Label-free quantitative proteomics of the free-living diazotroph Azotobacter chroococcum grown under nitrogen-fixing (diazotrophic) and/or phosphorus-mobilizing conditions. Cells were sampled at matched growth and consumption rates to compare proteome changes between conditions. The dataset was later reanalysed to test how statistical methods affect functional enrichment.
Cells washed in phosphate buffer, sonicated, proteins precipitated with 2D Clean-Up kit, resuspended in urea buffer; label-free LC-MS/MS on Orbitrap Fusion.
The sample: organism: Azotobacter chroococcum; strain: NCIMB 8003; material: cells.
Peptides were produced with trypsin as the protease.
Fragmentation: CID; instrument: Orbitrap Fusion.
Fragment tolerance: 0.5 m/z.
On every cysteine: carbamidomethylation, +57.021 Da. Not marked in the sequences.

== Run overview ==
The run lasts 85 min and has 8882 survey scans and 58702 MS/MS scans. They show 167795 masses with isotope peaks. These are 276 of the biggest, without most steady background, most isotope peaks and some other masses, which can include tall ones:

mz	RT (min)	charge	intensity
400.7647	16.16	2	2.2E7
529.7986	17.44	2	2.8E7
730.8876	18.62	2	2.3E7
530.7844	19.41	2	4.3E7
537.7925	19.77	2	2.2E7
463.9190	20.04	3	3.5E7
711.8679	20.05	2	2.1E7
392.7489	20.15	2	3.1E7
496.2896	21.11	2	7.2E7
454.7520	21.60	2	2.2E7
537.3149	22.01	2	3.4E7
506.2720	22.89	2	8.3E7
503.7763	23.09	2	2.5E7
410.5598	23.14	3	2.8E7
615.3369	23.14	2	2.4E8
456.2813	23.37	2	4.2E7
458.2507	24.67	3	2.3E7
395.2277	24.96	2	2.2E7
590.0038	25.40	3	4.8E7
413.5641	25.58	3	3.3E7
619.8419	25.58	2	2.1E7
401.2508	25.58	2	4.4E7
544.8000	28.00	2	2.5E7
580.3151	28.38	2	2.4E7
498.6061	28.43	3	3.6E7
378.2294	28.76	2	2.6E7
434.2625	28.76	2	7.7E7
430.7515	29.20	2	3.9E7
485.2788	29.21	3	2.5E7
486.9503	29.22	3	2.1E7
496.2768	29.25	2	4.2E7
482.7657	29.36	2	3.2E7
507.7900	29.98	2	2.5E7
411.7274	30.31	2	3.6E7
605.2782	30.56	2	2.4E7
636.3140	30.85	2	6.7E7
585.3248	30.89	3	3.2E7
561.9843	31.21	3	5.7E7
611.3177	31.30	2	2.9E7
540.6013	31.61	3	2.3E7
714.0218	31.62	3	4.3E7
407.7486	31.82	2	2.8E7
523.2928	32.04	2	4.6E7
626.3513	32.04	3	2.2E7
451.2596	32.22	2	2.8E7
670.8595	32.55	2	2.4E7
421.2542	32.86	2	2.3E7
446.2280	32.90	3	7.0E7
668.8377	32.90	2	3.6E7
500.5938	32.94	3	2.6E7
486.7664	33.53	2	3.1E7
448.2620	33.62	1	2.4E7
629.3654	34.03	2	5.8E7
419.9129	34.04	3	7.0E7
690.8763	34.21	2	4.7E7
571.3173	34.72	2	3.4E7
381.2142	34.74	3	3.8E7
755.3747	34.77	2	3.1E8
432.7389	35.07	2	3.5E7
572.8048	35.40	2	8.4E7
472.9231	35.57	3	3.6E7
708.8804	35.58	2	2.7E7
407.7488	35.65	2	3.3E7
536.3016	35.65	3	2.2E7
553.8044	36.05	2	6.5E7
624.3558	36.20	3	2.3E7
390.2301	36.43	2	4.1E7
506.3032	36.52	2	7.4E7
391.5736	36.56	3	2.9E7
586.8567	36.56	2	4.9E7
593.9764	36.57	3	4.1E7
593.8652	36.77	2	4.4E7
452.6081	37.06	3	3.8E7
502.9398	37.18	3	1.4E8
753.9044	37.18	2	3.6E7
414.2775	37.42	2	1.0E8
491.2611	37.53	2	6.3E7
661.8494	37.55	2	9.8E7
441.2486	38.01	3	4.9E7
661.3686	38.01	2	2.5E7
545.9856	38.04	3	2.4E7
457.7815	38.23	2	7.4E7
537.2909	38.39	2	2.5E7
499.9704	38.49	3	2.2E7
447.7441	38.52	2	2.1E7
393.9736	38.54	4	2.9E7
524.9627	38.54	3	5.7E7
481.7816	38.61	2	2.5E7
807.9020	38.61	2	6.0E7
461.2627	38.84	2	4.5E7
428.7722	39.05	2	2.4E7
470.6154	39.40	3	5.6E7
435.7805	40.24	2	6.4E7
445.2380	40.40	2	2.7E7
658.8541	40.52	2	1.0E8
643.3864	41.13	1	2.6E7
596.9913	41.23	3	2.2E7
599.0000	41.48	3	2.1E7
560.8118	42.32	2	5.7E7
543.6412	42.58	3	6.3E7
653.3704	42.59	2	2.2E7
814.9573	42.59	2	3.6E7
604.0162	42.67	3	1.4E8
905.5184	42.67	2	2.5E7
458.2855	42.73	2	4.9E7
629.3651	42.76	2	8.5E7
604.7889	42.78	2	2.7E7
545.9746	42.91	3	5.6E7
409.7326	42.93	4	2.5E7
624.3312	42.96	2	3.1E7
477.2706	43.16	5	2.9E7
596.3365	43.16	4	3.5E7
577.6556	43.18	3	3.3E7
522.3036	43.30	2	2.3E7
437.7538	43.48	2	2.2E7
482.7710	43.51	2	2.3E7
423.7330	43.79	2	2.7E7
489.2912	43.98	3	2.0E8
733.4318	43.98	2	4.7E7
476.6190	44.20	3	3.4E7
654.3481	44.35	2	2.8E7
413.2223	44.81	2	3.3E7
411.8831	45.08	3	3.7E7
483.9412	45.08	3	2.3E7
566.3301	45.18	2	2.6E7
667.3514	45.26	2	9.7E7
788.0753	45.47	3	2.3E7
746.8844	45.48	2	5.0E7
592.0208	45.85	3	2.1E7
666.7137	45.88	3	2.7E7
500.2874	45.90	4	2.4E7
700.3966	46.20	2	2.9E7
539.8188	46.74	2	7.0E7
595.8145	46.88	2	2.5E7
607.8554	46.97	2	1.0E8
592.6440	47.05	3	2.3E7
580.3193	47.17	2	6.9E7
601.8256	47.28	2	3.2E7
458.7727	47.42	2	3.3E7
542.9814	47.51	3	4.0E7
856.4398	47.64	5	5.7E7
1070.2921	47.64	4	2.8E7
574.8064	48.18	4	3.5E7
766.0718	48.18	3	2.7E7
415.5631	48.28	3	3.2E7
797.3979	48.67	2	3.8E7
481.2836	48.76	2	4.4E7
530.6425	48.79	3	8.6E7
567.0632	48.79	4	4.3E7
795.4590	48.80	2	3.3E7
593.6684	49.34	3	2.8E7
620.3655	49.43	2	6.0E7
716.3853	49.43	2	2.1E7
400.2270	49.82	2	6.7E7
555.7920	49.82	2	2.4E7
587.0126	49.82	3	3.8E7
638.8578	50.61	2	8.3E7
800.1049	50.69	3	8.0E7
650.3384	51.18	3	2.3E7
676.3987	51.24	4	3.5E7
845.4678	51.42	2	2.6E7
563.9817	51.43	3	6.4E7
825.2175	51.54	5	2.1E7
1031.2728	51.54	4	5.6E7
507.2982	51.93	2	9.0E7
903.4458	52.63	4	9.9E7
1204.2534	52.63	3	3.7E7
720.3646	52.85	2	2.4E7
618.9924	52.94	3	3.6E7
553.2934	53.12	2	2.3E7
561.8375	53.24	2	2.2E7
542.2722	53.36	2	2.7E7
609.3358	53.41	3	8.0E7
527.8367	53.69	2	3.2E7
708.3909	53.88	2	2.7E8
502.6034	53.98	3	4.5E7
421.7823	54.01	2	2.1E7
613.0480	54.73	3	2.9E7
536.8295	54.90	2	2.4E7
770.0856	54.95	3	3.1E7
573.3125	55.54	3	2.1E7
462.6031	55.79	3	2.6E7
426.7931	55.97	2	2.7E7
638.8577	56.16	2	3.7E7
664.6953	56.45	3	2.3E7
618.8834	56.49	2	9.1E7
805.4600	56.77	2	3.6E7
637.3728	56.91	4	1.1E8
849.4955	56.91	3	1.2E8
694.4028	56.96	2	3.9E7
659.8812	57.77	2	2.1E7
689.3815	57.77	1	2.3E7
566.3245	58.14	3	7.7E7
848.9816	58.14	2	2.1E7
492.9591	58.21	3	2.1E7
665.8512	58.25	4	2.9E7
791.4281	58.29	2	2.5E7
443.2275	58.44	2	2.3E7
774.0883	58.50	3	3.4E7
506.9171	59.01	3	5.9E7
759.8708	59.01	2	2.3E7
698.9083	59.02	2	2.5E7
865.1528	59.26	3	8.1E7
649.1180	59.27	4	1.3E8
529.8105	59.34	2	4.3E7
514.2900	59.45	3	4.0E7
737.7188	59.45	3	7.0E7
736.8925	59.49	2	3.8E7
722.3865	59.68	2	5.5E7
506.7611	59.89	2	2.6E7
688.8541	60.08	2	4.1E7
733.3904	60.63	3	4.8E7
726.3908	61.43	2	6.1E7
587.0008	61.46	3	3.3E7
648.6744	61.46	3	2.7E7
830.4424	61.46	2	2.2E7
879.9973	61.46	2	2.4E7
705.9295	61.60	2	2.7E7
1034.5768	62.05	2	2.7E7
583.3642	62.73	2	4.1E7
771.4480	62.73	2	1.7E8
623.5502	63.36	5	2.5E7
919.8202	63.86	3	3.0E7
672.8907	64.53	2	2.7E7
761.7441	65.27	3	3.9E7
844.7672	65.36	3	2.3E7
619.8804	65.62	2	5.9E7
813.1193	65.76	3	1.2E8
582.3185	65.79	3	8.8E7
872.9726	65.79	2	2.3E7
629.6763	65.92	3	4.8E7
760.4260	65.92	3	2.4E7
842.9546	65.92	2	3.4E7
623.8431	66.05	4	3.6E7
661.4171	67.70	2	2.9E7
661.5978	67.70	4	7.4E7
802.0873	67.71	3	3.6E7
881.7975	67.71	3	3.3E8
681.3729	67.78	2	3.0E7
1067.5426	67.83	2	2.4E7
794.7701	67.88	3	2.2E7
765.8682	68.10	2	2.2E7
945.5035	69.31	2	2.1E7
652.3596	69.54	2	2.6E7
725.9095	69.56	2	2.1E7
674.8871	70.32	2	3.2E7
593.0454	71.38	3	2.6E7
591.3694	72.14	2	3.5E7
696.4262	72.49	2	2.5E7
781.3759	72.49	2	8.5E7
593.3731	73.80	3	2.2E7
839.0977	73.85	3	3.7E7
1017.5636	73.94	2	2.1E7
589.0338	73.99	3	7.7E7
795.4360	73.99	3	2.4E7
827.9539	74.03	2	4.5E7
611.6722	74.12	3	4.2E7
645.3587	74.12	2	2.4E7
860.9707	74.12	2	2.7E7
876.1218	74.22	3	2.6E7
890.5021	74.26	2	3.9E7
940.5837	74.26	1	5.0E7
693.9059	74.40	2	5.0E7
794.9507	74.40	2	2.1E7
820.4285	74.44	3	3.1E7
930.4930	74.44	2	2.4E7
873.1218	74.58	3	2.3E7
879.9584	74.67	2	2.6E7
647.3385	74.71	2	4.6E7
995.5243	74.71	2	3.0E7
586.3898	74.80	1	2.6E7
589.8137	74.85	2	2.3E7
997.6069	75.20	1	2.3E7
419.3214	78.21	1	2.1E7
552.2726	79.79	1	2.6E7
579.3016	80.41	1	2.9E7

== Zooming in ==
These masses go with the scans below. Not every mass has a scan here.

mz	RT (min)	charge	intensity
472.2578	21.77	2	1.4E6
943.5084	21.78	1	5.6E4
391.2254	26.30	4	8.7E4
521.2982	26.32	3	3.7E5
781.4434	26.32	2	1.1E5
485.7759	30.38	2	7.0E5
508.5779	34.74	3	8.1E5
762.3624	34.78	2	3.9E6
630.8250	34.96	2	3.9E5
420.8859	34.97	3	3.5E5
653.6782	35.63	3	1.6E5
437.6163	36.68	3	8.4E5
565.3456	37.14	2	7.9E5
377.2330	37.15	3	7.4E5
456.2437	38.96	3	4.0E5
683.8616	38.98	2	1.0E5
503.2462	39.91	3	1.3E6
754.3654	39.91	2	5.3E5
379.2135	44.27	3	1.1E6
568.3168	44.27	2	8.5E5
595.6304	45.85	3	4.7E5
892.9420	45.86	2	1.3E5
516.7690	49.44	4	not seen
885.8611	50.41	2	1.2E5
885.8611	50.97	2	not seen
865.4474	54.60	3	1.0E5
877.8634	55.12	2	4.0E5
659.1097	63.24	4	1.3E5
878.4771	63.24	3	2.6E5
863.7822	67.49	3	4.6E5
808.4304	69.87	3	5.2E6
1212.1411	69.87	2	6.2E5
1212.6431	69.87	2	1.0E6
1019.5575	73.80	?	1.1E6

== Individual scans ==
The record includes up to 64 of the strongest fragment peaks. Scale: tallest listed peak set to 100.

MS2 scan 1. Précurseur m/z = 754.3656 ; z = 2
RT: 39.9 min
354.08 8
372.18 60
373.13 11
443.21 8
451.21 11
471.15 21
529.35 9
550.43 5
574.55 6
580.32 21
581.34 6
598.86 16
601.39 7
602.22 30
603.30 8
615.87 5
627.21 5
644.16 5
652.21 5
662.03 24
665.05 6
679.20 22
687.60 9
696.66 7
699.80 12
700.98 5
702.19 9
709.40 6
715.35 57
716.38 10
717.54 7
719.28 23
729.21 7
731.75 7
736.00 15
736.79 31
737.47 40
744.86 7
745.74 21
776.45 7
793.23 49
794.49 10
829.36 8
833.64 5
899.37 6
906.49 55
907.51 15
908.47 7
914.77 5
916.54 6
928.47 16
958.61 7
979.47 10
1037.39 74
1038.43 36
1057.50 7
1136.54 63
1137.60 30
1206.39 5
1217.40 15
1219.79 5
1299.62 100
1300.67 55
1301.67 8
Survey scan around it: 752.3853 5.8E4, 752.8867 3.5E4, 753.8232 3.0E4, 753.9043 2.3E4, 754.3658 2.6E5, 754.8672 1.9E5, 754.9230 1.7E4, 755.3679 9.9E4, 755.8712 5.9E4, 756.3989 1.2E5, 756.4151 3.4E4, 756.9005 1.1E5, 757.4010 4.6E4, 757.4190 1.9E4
First choice: AHYVMLNVECSGK (0.99)
Peak assignments: 354.08 -> b3-H2O, 372.18 -> b3, 373.13 -> b3 iso1, 443.21 -> a4, 451.21 -> y4, 471.15 -> b4, 529.35 -> b9(2+), 580.32 -> y5, 581.34 -> y5 iso1, 602.22 -> b5, 603.30 -> b5 iso1, 679.20 -> y6, 715.35 -> b6, 716.38 -> b6 iso1, 719.28 -> y12(2+), 776.45 -> y7-NH3, 793.23 -> y7, 829.36 -> b7, 906.49 -> y8, 907.51 -> y8 iso1, 928.47 -> b8, 1037.39 -> y9, 1038.43 -> y9 iso1, 1057.50 -> b9, 1136.54 -> y10, 1137.60 -> y10 iso1, 1217.40 -> b10, 1299.62 -> y11, 1300.67 -> y11 iso1

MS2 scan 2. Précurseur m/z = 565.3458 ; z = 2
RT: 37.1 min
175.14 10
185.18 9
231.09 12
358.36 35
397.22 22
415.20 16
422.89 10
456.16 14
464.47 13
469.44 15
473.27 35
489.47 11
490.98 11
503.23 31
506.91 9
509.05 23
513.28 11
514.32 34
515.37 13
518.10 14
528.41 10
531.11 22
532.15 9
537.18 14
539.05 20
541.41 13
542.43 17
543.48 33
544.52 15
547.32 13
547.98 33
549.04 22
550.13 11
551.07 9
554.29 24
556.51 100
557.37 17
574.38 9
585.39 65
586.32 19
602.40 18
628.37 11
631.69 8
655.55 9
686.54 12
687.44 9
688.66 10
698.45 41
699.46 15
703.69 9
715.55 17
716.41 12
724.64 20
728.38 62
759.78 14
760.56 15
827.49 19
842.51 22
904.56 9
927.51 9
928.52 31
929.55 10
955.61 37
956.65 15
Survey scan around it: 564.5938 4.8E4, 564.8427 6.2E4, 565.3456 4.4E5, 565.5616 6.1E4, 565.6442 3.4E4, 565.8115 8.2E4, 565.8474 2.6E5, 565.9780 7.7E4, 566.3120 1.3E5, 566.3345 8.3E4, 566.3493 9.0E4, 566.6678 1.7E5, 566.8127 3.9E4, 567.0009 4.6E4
First choice: LATEIASRLR (0.99)
Peak assignments: 175.14 -> y1, 185.18 -> b2, 358.36 -> y6(2+), 397.22 -> b4-H2O, 415.20 -> b4, 422.89 -> y7(2+), 473.27 -> y8(2+), 509.05 -> y9(2+), 528.41 -> b5, 556.51 -> precursor-H2O(2+), 602.40 -> y5, 686.54 -> b7, 715.55 -> y6, 827.49 -> y7-NH3, 842.51 -> b8, 955.61 -> b9, 956.65 -> b9 iso1

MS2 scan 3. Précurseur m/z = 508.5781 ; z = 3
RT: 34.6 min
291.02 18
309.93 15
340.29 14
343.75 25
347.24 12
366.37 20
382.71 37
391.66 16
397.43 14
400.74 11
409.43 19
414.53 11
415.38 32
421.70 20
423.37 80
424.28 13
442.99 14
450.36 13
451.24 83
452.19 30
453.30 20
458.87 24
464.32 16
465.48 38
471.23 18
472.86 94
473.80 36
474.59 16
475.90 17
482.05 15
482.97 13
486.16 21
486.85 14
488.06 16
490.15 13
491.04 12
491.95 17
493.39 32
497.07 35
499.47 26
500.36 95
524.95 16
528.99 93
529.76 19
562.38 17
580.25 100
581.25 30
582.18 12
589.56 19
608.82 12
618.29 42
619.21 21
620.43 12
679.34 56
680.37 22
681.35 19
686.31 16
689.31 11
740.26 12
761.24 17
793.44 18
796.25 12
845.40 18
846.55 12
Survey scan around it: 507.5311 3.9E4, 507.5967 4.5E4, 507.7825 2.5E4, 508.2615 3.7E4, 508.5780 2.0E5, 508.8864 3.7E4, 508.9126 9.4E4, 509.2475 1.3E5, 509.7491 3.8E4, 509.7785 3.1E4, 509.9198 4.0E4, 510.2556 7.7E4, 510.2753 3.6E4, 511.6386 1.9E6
Relative to scan 1, the neutral mass is about 16.00 Da heavier. Shared peaks include that scan's b4, y4, y5, y6 and y7. Shifted by that mass: scan 1's b5 to 618.29, b7 to 845.40.
First choice: AHYVM(ox)LNVECSGK (0.99)
Peak assignments: 291.02 -> y3 or y5(2+), 340.29 -> y6(2+), 366.37 -> b6(2+), 397.43 -> y7(2+), 423.37 -> b7(2+), 451.24 -> y4, 452.19 -> y4 iso1, 471.23 -> b4, 472.86 -> b8(2+), 580.25 -> y5, 581.25 -> y5 iso1, 618.29 -> b5, 619.21 -> b5 iso1, 679.34 -> y6, 680.37 -> y6 iso1, 689.31 -> b12(2+), 793.44 -> y7, 845.40 -> b7, 846.55 -> b7 iso1

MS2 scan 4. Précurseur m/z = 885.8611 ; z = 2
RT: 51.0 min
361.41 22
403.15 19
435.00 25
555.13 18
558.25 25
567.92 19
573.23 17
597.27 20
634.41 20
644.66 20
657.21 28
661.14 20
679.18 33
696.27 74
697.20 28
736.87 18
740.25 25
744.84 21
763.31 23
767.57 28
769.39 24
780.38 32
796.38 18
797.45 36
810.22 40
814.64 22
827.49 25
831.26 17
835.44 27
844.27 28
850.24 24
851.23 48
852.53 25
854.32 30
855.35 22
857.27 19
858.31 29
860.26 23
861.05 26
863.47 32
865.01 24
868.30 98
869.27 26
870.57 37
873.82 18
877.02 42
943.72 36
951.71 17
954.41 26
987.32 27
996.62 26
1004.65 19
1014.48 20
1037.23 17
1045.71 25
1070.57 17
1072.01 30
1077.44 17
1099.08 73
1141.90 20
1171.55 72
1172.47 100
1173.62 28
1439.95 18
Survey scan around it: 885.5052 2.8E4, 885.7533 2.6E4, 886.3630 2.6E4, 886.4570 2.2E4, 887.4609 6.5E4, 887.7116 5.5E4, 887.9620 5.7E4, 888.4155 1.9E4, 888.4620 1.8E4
First choice: SM(ox)DSYGTYDTWSDAR (0.90)
Peak assignments: 361.41 -> y3, 634.41 -> y5, 657.21 -> b6, 740.25 -> b7-H2O, 850.24 -> y7, 877.02 -> precursor-H2O(2+), 1171.55 -> y10

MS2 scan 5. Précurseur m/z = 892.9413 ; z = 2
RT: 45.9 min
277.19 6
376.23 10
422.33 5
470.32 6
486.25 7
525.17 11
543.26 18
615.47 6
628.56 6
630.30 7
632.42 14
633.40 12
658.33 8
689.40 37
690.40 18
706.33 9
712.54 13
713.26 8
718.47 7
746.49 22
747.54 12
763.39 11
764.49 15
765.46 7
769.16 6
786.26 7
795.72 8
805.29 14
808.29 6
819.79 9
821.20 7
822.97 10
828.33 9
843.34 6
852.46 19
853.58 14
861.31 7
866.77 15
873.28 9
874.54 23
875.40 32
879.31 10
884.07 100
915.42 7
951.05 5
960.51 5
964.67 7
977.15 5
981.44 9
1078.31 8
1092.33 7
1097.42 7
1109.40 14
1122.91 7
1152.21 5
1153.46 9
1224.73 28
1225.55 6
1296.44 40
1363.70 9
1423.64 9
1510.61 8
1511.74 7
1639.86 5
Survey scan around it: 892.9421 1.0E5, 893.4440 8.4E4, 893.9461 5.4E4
First choice: EMTKADEQYGPLFQK (0.99)
Peak assignments: 422.33 -> y3, 543.26 -> b5-H2O, 615.47 -> y5-NH3, 632.42 -> y5, 658.33 -> b6-H2O, 689.40 -> y6, 690.40 -> y6 iso1, 712.54 -> y12(2+), 763.39 -> y13(2+), 805.29 -> b7, 828.33 -> y14(2+), 852.46 -> y7, 884.07 -> precursor-H2O(2+), 915.42 -> b8-H2O, 1078.31 -> b9-H2O, 1109.40 -> y9, 1153.46 -> b10, 1224.73 -> y10, 1225.55 -> y10 iso1, 1363.70 -> b12, 1423.64 -> y12, 1510.61 -> b13, 1511.74 -> b13 iso1

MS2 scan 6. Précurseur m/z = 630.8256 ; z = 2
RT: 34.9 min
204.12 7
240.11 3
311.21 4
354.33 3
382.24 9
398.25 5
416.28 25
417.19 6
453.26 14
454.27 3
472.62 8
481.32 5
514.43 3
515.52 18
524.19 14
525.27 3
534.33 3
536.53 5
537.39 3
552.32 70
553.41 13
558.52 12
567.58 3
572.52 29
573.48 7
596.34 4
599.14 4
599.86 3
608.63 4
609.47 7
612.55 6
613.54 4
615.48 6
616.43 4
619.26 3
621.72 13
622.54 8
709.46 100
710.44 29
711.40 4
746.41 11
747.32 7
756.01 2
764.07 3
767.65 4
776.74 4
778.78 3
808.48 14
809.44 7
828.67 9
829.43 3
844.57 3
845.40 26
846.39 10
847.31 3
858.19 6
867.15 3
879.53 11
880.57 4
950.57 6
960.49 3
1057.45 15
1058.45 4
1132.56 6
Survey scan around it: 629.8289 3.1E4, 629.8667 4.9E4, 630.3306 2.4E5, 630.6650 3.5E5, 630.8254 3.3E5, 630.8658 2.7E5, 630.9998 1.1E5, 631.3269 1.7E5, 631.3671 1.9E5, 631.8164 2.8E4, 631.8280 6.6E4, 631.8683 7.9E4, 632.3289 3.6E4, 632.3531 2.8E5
First choice: KGDLSNMVPDGK (0.99)
Peak assignments: 204.12 -> y2, 398.25 -> y4-H2O, 416.28 -> y4, 417.19 -> y4 iso1, 621.72 -> precursor-H2O(2+), 746.41 -> b7, 747.32 -> b7 iso1, 845.40 -> b8, 846.39 -> b8 iso1, 960.49 -> y9, 1057.45 -> b10, 1132.56 -> y11

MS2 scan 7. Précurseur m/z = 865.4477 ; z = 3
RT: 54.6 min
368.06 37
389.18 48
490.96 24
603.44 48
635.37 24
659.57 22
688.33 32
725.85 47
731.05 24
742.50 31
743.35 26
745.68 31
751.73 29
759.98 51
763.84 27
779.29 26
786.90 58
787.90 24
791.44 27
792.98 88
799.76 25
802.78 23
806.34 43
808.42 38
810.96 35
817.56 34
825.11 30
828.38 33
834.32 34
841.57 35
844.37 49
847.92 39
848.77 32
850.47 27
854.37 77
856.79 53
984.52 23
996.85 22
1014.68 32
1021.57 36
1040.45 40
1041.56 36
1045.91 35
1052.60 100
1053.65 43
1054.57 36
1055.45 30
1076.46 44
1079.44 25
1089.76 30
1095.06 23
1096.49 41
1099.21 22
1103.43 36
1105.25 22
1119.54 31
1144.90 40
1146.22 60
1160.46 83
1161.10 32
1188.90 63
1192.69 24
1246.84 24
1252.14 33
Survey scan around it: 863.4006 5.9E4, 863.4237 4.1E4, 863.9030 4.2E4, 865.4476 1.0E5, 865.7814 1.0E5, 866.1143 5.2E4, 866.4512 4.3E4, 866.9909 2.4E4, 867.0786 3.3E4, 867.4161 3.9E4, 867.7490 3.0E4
First choice: FGALVDPSIKYAAGKPGCATVANSAE (0.45) / FGALVDPSLKYAAGKPGCATVANSAE (0.45)
Peak assignments, assuming the first: 389.18 -> b4, 490.96 -> y5, 603.44 -> b6 or y18(3+), 635.37 -> b19(3+), 759.98 -> b15(2+), 763.84 -> b23(3+), 792.98 -> b24(3+), 808.42 -> b16(2+), 847.92 -> y17(2+), 996.85 -> y20(2+), 1052.60 -> b21(2+), 1076.46 -> y11, 1079.44 -> b22-H2O(2+) or b22-NH3(2+), 1103.43 -> y22(2+), 1160.46 -> y23(2+), 1188.90 -> b24(2+)

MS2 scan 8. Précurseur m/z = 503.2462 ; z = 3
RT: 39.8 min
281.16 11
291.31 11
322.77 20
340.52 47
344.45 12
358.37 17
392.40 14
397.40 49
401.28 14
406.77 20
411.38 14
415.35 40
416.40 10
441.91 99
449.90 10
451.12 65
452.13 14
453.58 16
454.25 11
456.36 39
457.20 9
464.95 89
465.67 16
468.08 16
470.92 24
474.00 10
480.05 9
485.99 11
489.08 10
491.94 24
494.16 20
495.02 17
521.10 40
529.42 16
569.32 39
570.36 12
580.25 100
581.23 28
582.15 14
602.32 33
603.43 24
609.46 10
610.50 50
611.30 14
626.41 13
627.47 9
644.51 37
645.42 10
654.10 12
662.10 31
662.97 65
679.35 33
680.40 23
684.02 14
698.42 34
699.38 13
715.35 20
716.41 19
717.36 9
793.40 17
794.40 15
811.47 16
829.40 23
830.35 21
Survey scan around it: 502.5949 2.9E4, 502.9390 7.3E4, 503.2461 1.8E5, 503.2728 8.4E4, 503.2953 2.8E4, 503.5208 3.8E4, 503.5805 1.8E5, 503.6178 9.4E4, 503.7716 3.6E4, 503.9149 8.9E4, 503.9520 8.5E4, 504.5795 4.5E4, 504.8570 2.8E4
The same neutral mass as scan 1, at another charge and at about the same time. Recurring here: that scan's b5, b6, b7, b9(2+), y4, y5, y6 and y7.
First choice: AHYVMLNVECSGK (0.99)
Peak assignments: 340.52 -> y6(2+), 358.37 -> b6(2+), 397.40 -> y7(2+), 415.35 -> b7(2+), 451.12 -> y4, 452.13 -> y4 iso1, 464.95 -> b8(2+), 529.42 -> b9(2+), 580.25 -> y5, 581.23 -> y5 iso1, 602.32 -> b5, 609.46 -> b10(2+), 679.35 -> y6, 715.35 -> b6, 793.40 -> y7, 829.40 -> b7

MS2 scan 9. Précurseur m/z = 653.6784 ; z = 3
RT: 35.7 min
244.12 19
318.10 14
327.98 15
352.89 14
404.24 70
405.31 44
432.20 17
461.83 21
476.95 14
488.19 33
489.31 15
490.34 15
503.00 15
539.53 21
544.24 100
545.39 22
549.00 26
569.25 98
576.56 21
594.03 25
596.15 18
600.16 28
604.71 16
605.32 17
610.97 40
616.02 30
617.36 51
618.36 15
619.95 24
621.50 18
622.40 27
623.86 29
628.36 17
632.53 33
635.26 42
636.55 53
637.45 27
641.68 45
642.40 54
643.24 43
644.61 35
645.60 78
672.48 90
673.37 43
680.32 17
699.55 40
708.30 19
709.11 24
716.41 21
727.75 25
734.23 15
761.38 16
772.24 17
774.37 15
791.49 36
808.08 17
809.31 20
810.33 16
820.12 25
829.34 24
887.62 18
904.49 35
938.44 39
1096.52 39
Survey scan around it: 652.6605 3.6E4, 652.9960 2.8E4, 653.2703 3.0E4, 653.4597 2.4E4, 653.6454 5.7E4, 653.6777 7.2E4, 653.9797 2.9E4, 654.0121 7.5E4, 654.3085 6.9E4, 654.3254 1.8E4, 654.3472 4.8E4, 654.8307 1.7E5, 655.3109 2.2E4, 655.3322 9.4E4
First choice: ESEAKEVTYLHQGIAQR (0.99)
Peak assignments: 244.12 -> y4(2+), 318.10 -> a3, 461.83 -> y8(2+), 544.24 -> y5, 594.03 -> y10(2+), 610.97 -> y16(3+), 644.61 -> b11(2+), 672.48 -> y6, 673.37 -> y6 iso1, 708.30 -> b12(2+) or y12(2+), 772.24 -> y13(2+), 791.49 -> y7-H2O, 809.31 -> y7, 820.12 -> b15-H2O(2+), 829.34 -> b15(2+)

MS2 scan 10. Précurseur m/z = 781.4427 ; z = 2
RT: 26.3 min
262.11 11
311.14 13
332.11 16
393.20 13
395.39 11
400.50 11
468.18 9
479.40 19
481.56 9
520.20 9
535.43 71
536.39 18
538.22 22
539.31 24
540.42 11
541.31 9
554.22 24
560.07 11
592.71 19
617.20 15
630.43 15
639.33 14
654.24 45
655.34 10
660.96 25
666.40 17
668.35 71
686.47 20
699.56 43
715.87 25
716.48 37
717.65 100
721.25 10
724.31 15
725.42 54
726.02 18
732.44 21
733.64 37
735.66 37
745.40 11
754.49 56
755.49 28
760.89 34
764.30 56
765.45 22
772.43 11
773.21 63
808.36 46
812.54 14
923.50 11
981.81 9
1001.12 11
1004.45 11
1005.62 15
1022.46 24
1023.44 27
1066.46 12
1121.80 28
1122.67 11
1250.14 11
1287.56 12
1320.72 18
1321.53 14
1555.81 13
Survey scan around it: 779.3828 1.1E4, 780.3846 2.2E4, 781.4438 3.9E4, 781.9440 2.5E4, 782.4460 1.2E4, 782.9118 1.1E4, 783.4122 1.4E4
First choice: IKAQVVDGSEPYKK (0.99)
Peak assignments: 535.43 -> y4, 536.39 -> y4 iso1, 639.33 -> b6, 660.96 -> y12(2+), 754.49 -> b7, 755.49 -> b7 iso1, 772.43 -> precursor-H2O(2+), 808.36 -> y7, 923.50 -> y8, 1004.45 -> y9-H2O, 1022.46 -> y9, 1121.80 -> y10, 1122.67 -> y10 iso1, 1287.56 -> b12, 1320.72 -> y12, 1321.53 -> y12 iso1

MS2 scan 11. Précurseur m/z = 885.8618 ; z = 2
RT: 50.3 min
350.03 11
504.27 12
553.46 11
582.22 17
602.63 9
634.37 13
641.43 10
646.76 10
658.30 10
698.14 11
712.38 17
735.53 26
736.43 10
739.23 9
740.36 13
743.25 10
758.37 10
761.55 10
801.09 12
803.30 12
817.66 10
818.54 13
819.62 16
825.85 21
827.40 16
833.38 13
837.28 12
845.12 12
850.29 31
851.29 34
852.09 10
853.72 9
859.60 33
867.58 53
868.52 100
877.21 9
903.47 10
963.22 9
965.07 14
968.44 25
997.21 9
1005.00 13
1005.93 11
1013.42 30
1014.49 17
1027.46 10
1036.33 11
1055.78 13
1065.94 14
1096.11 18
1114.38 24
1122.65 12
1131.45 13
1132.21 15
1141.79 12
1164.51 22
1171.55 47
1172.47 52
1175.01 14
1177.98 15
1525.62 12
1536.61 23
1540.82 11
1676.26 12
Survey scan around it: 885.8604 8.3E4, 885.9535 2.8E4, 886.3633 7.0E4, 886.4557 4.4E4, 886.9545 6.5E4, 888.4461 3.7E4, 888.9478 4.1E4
The same precursor as scan 4. Shared peaks include scan 4's y5, y7 and y10.
First choice: SM(ox)DSYGTYDTWSDAR (0.99)
Peak assignments: 350.03 -> b3, 582.22 -> b5-H2O, 634.37 -> y5, 735.53 -> y6, 736.43 -> y6 iso1, 740.36 -> b7-H2O, 758.37 -> b7, 833.38 -> y7-NH3 or y14-H2O(2+), 850.29 -> y7, 1013.42 -> y8, 1014.49 -> y8 iso1, 1036.33 -> b9, 1114.38 -> y9, 1171.55 -> y10, 1525.62 -> b13, 1536.61 -> y13

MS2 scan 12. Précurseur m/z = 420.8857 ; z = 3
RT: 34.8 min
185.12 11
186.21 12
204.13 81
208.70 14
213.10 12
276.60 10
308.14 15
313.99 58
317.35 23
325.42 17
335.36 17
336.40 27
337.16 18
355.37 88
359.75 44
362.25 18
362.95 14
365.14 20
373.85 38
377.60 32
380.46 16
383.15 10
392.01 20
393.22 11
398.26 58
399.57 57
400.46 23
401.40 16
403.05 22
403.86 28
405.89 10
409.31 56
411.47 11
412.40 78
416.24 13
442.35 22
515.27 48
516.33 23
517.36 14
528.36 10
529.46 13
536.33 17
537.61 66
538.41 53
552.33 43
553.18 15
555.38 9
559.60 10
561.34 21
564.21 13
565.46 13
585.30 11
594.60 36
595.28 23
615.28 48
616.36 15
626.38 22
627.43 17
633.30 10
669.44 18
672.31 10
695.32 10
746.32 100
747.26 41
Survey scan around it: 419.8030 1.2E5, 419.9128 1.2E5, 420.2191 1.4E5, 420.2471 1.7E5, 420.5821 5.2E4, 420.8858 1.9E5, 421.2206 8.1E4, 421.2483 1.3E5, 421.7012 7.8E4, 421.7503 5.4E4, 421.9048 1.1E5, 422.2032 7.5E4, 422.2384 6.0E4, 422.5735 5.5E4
The same neutral mass as scan 6, at another charge and at about the same time. Recurring here: that scan's b7, y2 and y4.
First choice: KGDLSNMVPDGK (0.98)
Peak assignments: 186.21 -> b2 or y2-H2O, 204.13 -> y2, 308.14 -> b6(2+), 373.85 -> b7(2+), 416.24 -> y4, 515.27 -> y5, 529.46 -> b10(2+) or y10-H2O(2+), 615.28 -> b6, 616.36 -> b6 iso1, 746.32 -> b7, 747.26 -> b7 iso1

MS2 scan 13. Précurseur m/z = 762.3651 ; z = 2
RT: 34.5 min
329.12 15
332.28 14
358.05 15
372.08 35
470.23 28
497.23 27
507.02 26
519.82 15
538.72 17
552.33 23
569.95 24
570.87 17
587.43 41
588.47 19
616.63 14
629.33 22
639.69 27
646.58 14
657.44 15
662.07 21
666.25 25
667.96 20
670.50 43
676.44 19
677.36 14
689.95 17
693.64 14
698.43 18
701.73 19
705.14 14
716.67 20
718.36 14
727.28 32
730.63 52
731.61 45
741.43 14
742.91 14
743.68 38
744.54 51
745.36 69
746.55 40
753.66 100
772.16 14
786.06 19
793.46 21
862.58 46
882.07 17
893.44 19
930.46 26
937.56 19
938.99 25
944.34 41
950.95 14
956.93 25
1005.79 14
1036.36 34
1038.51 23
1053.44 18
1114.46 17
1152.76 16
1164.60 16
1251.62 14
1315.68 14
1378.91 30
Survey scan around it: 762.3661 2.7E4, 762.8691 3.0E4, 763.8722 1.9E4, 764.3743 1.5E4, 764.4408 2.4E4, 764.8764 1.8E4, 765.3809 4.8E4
Against scan 1, the neutral mass is about 16.00 Da heavier. Shared peaks include that scan's b3 and y7. Shifted by that mass, divided by the ion's charge: scan 1's b8 to 944.34, y9 to 1053.44, y11 to 1315.68, y12(2+) to 727.28.
First choice: AHYVM(ox)LNVECSGK (0.95)
Peak assignments: 372.08 -> b3, 727.28 -> y12(2+), 753.66 -> precursor-H2O(2+), 793.46 -> y7, 944.34 -> b8, 1053.44 -> y9, 1315.68 -> y11

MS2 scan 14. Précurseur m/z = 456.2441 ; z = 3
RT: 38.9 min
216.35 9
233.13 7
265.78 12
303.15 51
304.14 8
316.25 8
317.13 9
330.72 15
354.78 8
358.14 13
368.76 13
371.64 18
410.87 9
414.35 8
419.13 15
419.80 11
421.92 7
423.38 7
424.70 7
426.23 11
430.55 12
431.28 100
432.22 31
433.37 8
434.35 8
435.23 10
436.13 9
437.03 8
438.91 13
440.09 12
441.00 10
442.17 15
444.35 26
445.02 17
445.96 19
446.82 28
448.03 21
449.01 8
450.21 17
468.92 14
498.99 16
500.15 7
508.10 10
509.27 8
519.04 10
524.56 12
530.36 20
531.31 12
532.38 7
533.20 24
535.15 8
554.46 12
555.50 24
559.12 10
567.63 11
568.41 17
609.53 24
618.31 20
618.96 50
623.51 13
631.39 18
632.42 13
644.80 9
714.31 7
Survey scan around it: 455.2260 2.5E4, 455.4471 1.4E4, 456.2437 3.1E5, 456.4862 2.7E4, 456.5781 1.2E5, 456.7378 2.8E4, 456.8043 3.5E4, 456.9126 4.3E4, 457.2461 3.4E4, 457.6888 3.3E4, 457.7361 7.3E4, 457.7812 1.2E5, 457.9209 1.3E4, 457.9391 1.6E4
First choice: MTKFPMTVQGAR (0.99)
Peak assignments: 233.13 -> b2, 303.15 -> y3, 316.25 -> y6(2+), 368.76 -> b6(2+), 430.55 -> y8(2+), 431.28 -> y4, 432.22 -> y4 iso1, 468.92 -> b8(2+), 530.36 -> y5, 631.39 -> y6

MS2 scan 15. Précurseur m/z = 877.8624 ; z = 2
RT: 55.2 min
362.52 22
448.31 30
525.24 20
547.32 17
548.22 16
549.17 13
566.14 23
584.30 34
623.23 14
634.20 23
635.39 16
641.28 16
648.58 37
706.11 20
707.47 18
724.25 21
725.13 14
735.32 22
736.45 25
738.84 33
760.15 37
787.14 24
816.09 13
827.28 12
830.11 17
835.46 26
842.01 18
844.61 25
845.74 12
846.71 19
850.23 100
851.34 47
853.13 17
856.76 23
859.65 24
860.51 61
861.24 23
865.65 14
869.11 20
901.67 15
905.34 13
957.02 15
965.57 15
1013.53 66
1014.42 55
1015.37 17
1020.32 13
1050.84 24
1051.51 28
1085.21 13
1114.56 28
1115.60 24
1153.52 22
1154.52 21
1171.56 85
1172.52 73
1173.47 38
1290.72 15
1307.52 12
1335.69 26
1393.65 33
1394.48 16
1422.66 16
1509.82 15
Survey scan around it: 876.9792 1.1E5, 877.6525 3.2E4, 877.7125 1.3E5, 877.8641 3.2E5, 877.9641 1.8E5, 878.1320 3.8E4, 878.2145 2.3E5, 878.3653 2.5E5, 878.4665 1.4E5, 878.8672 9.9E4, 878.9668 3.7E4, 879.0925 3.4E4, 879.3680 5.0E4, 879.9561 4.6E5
Relative to scan 11, this peptide measures about 16.00 Da lighter. The peaks in common include that scan's y6, y8, y9 and y10. Moved by the same mass: that scan's b9 to 1020.32.
First choice: SMDSYGTYDTWSDAR (0.99)
Peak assignments: 448.31 -> y4, 584.30 -> b5, 623.23 -> b6-H2O, 641.28 -> b6, 724.25 -> b7-H2O, 735.32 -> y6, 869.11 -> precursor-H2O(2+), 905.34 -> b8, 1013.53 -> y8, 1020.32 -> b9, 1114.56 -> y9, 1115.60 -> y9 iso1, 1153.52 -> y10-H2O, 1171.56 -> y10, 1172.52 -> y10 iso1, 1307.52 -> b11

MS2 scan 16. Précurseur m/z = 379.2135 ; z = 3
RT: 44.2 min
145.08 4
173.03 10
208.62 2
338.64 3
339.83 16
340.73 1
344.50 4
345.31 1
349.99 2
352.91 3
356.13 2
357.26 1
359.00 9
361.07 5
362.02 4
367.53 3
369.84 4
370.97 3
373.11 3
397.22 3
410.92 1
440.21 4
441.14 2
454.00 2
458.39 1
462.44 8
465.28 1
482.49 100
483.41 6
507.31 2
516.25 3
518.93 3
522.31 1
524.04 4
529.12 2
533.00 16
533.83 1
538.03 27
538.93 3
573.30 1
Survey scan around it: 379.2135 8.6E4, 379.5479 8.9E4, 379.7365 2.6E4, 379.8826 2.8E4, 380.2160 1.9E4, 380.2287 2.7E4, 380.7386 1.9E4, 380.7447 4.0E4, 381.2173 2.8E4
First choice: ATGLDFDLRK (0.99)
Peak assignments: 145.08 -> a2, 173.03 -> b2, 339.83 -> y5(2+), 397.22 -> y6(2+), 440.21 -> b5-H2O, 441.14 -> b5-H2O iso1, 482.49 -> y8(2+), 533.00 -> y9(2+)

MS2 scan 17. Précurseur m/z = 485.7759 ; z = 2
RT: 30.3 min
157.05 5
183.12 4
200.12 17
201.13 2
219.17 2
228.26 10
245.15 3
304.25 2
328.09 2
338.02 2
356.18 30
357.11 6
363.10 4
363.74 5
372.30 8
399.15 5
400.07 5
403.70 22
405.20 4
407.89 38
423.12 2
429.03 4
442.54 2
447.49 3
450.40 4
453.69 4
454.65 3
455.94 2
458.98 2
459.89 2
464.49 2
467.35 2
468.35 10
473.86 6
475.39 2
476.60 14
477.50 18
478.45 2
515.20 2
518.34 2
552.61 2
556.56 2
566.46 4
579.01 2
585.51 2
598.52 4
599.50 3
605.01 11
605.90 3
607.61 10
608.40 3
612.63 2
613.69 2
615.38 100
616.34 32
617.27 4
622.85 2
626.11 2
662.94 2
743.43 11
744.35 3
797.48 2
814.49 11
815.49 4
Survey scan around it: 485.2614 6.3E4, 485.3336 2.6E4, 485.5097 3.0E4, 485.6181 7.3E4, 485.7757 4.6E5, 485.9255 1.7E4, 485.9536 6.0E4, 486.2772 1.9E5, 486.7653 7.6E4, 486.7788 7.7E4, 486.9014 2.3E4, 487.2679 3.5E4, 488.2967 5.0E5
First choice: GVAQPLTER (0.99)
Peak assignments: 200.12 -> a3, 228.26 -> b3, 304.25 -> y2, 356.18 -> b4, 357.11 -> b4 iso1, 372.30 -> y6(2+), 405.20 -> y3, 407.89 -> y7(2+), 476.60 -> precursor-H2O(2+), 518.34 -> y4, 566.46 -> b6, 615.38 -> y5, 616.34 -> y5 iso1, 743.43 -> y6, 744.35 -> y6 iso1, 797.48 -> y7-NH3, 814.49 -> y7, 815.49 -> y7 iso1

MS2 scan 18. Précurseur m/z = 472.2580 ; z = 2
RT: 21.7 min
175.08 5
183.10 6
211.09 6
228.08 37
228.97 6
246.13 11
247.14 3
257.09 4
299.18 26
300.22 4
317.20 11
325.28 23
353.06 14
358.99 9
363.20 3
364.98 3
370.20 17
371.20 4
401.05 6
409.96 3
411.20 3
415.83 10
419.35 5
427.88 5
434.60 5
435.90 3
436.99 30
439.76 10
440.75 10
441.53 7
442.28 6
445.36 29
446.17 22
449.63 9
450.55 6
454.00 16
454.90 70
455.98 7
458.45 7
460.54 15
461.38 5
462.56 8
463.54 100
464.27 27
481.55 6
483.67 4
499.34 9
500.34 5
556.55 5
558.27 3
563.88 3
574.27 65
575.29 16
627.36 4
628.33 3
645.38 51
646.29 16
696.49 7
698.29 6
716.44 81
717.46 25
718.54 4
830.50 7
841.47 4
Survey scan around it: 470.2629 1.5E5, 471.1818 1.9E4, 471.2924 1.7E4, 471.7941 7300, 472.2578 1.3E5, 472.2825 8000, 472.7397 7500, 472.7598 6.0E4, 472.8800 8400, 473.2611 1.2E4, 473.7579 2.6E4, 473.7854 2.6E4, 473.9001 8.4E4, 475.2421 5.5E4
First choice: LNAAEQAAR (0.99)
Peak assignments: 175.08 -> y1, 211.09 -> b2-NH3, 228.08 -> b2, 246.13 -> y2, 299.18 -> b3, 317.20 -> y3, 358.99 -> y7(2+), 370.20 -> b4, 371.20 -> b4 iso1, 415.83 -> y8(2+), 445.36 -> y4, 463.54 -> precursor-H2O(2+), 499.34 -> b5, 574.27 -> y5, 575.29 -> y5 iso1, 645.38 -> y6, 646.29 -> y6 iso1, 716.44 -> y7, 717.46 -> y7 iso1, 830.50 -> y8

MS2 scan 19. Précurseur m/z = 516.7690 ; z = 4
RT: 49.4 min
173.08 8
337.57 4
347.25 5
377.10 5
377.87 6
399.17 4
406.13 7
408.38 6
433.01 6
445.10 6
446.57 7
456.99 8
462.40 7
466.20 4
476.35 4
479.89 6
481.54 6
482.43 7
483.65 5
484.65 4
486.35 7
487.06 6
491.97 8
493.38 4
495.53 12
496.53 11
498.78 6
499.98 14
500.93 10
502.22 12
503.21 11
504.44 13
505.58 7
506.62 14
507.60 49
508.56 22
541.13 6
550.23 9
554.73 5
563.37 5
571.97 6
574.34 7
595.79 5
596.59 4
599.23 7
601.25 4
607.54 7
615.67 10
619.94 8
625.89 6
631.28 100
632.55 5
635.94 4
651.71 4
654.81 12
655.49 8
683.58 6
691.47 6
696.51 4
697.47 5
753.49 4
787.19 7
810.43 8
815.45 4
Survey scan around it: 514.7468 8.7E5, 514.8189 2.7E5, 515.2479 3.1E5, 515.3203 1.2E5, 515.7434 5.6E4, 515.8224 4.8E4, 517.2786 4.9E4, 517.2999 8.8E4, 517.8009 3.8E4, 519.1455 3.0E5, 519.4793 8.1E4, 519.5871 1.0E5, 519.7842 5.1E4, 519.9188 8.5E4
First choice: TADELHCTVLIGGPLSDHK isolated at M+1 (0.99)
Peak assignments: 173.08 -> b2, 462.40 -> y9(2+), 486.35 -> y4, 502.22 -> a5, 599.23 -> y5, 631.28 -> y17(3+), 654.81 -> y18(3+), 753.49 -> y7, 810.43 -> y8

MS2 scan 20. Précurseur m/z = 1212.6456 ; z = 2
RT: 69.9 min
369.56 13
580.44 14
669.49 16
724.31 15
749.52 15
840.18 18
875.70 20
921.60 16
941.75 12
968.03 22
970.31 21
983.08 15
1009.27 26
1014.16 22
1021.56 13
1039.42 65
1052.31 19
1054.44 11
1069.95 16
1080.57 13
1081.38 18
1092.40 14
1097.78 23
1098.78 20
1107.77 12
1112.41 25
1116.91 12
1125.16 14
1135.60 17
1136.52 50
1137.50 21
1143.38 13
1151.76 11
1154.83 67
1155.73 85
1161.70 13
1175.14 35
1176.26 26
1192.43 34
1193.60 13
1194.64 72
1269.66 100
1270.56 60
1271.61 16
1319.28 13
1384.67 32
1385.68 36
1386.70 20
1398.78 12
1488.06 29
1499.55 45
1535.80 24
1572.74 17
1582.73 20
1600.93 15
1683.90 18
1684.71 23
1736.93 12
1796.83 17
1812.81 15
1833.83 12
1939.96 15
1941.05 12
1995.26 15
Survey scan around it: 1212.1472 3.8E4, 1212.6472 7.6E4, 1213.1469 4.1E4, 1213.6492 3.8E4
First choice: ISLGIKQLADDPFSNYASLNEK isolated at M+1 (0.90)
Peak assignments: 1021.56 -> b10-H2O, 1039.42 -> b10, 1112.41 -> y20(2+), 1136.52 -> b11-H2O, 1137.50 -> b11-H2O iso1, 1154.83 -> b11, 1155.73 -> y21(2+), 1269.66 -> y11, 1270.56 -> y11 iso1, 1384.67 -> y12, 1398.78 -> b13, 1499.55 -> y13, 1582.73 -> b15-NH3, 1683.90 -> y15, 1684.71 -> y15 iso1, 1833.83 -> b17, 1939.96 -> y17, 1941.05 -> y17 iso1

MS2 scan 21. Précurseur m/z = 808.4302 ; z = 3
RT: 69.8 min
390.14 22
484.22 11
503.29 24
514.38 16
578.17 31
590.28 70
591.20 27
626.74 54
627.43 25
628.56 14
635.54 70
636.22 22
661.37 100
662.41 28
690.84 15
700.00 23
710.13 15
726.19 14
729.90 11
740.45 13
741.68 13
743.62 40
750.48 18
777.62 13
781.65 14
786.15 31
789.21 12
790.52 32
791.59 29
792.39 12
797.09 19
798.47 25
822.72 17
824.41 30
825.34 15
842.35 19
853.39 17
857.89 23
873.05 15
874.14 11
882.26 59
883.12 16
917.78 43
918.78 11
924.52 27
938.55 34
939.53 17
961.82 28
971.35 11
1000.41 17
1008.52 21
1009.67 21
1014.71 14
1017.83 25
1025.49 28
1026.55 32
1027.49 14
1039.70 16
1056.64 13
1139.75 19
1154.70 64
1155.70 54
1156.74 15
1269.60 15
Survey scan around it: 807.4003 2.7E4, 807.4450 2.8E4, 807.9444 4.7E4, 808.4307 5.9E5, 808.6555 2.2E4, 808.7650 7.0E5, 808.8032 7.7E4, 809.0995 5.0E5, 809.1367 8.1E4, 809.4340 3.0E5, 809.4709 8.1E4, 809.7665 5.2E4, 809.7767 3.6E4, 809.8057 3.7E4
First choice: ISLGIKQLADDPFSNYASLNEK (0.99)
Peak assignments: 390.14 -> y3, 484.22 -> b5, 503.29 -> y4, 578.17 -> b11(2+), 590.28 -> y5, 591.20 -> y5 iso1, 626.74 -> b12(2+), 635.54 -> y11(2+), 661.37 -> y6, 662.41 -> y6 iso1, 690.84 -> b13-H2O(2+), 700.00 -> b13(2+), 740.45 -> b7, 743.62 -> b14(2+), 750.48 -> y13(2+), 786.15 -> y14(2+), 824.41 -> y7, 825.34 -> y7 iso1, 842.35 -> y15(2+), 873.05 -> b16-H2O(2+), 882.26 -> b16(2+), 917.78 -> b17(2+), 924.52 -> b9, 938.55 -> y8, 939.53 -> y8 iso1, 1008.52 -> b19-H2O(2+) or y9-NH3, 1017.83 -> b19(2+), 1025.49 -> y9, 1039.70 -> b10, 1154.70 -> b11, 1269.60 -> y11

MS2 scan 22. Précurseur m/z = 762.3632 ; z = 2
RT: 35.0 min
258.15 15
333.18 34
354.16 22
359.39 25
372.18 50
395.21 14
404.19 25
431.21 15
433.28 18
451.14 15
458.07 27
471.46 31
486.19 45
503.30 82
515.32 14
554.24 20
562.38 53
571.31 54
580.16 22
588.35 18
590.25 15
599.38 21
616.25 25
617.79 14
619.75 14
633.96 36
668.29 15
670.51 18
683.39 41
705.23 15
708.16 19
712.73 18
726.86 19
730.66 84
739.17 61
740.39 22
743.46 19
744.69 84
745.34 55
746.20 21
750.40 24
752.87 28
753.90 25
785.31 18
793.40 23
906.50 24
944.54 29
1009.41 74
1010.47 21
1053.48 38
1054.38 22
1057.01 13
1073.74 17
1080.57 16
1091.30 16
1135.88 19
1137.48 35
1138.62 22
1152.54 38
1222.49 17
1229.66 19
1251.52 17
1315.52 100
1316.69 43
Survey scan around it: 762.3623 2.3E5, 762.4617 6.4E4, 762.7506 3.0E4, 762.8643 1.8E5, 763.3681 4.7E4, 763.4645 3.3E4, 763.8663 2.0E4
The same neutral mass as scan 3, in a different charge state and at about the same time. The peaks in common include that scan's y4, y5 and y7.
First choice: AHYVM(ox)LNVECSGK (0.99)
Peak assignments: 354.16 -> b3-H2O, 372.18 -> b3, 433.28 -> y4-H2O, 451.14 -> y4, 580.16 -> y5, 590.25 -> a5, 726.86 -> y12(2+), 793.40 -> y7, 906.50 -> y8, 944.54 -> b8, 1053.48 -> y9, 1054.38 -> y9 iso1, 1152.54 -> y10, 1315.52 -> y11, 1316.69 -> y11 iso1

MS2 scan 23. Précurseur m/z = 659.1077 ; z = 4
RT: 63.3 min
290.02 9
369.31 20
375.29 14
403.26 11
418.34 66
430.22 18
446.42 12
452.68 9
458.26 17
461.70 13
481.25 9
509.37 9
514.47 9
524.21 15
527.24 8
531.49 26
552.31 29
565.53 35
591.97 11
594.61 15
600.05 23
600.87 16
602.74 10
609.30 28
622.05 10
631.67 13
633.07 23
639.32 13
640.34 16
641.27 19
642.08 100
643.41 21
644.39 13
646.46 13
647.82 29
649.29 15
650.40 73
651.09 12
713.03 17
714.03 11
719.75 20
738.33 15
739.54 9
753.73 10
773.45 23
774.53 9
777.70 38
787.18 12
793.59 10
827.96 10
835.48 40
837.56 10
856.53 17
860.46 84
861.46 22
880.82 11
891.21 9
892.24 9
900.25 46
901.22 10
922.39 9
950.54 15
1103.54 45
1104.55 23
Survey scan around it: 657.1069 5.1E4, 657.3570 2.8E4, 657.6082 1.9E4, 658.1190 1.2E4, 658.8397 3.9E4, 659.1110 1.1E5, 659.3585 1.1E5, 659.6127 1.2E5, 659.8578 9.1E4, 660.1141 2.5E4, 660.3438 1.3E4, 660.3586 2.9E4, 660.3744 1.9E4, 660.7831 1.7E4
First choice: RIDEELNKLSILETGSPEYAVTR (0.99)
Peak assignments: 375.29 -> y3, 418.34 -> y7(2+), 446.42 -> y4, 514.47 -> b4, 600.05 -> b10(2+), 609.30 -> y5, 643.41 -> b5, 713.03 -> b12(2+), 738.33 -> y6, 777.70 -> b13(2+), 827.96 -> b14(2+), 835.48 -> y7, 856.53 -> b15(2+), 900.25 -> b16(2+), 922.39 -> y8

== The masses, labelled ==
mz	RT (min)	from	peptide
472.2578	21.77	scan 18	LNAAEQAAR
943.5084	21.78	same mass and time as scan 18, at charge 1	LNAAEQAAR
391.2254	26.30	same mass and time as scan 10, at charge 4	IKAQVVDGSEPYKK
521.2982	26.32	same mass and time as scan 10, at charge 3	IKAQVVDGSEPYKK
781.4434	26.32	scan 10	IKAQVVDGSEPYKK
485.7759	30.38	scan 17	GVAQPLTER
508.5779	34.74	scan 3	AHYVM(ox)LNVECSGK
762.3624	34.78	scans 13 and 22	AHYVM(ox)LNVECSGK
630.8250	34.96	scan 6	KGDLSNMVPDGK
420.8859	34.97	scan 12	KGDLSNMVPDGK
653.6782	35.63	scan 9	ESEAKEVTYLHQGIAQR
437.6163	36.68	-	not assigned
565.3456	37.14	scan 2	LATEIASRLR
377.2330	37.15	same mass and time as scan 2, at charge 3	LATEIASRLR
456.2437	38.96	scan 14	MTKFPMTVQGAR
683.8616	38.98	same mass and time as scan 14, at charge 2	MTKFPMTVQGAR
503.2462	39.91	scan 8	AHYVMLNVECSGK
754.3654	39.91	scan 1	AHYVMLNVECSGK
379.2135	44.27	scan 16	ATGLDFDLRK
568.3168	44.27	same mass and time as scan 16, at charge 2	ATGLDFDLRK
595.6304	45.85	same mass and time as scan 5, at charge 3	EMTKADEQYGPLFQK
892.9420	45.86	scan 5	EMTKADEQYGPLFQK
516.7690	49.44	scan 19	TADELHCTVLIGGPLSDHK isolated at M+1
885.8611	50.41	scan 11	SM(ox)DSYGTYDTWSDAR
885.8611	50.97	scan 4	SM(ox)DSYGTYDTWSDAR
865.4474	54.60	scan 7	FGALVDPSIKYAAGKPGCATVANSAE (I or L uncertain)
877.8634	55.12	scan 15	SMDSYGTYDTWSDAR
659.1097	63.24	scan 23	RIDEELNKLSILETGSPEYAVTR
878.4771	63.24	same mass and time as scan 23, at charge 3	RIDEELNKLSILETGSPEYAVTR
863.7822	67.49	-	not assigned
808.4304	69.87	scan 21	ISLGIKQLADDPFSNYASLNEK
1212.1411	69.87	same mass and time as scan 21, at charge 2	ISLGIKQLADDPFSNYASLNEK
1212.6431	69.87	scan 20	ISLGIKQLADDPFSNYASLNEK isolated at M+1
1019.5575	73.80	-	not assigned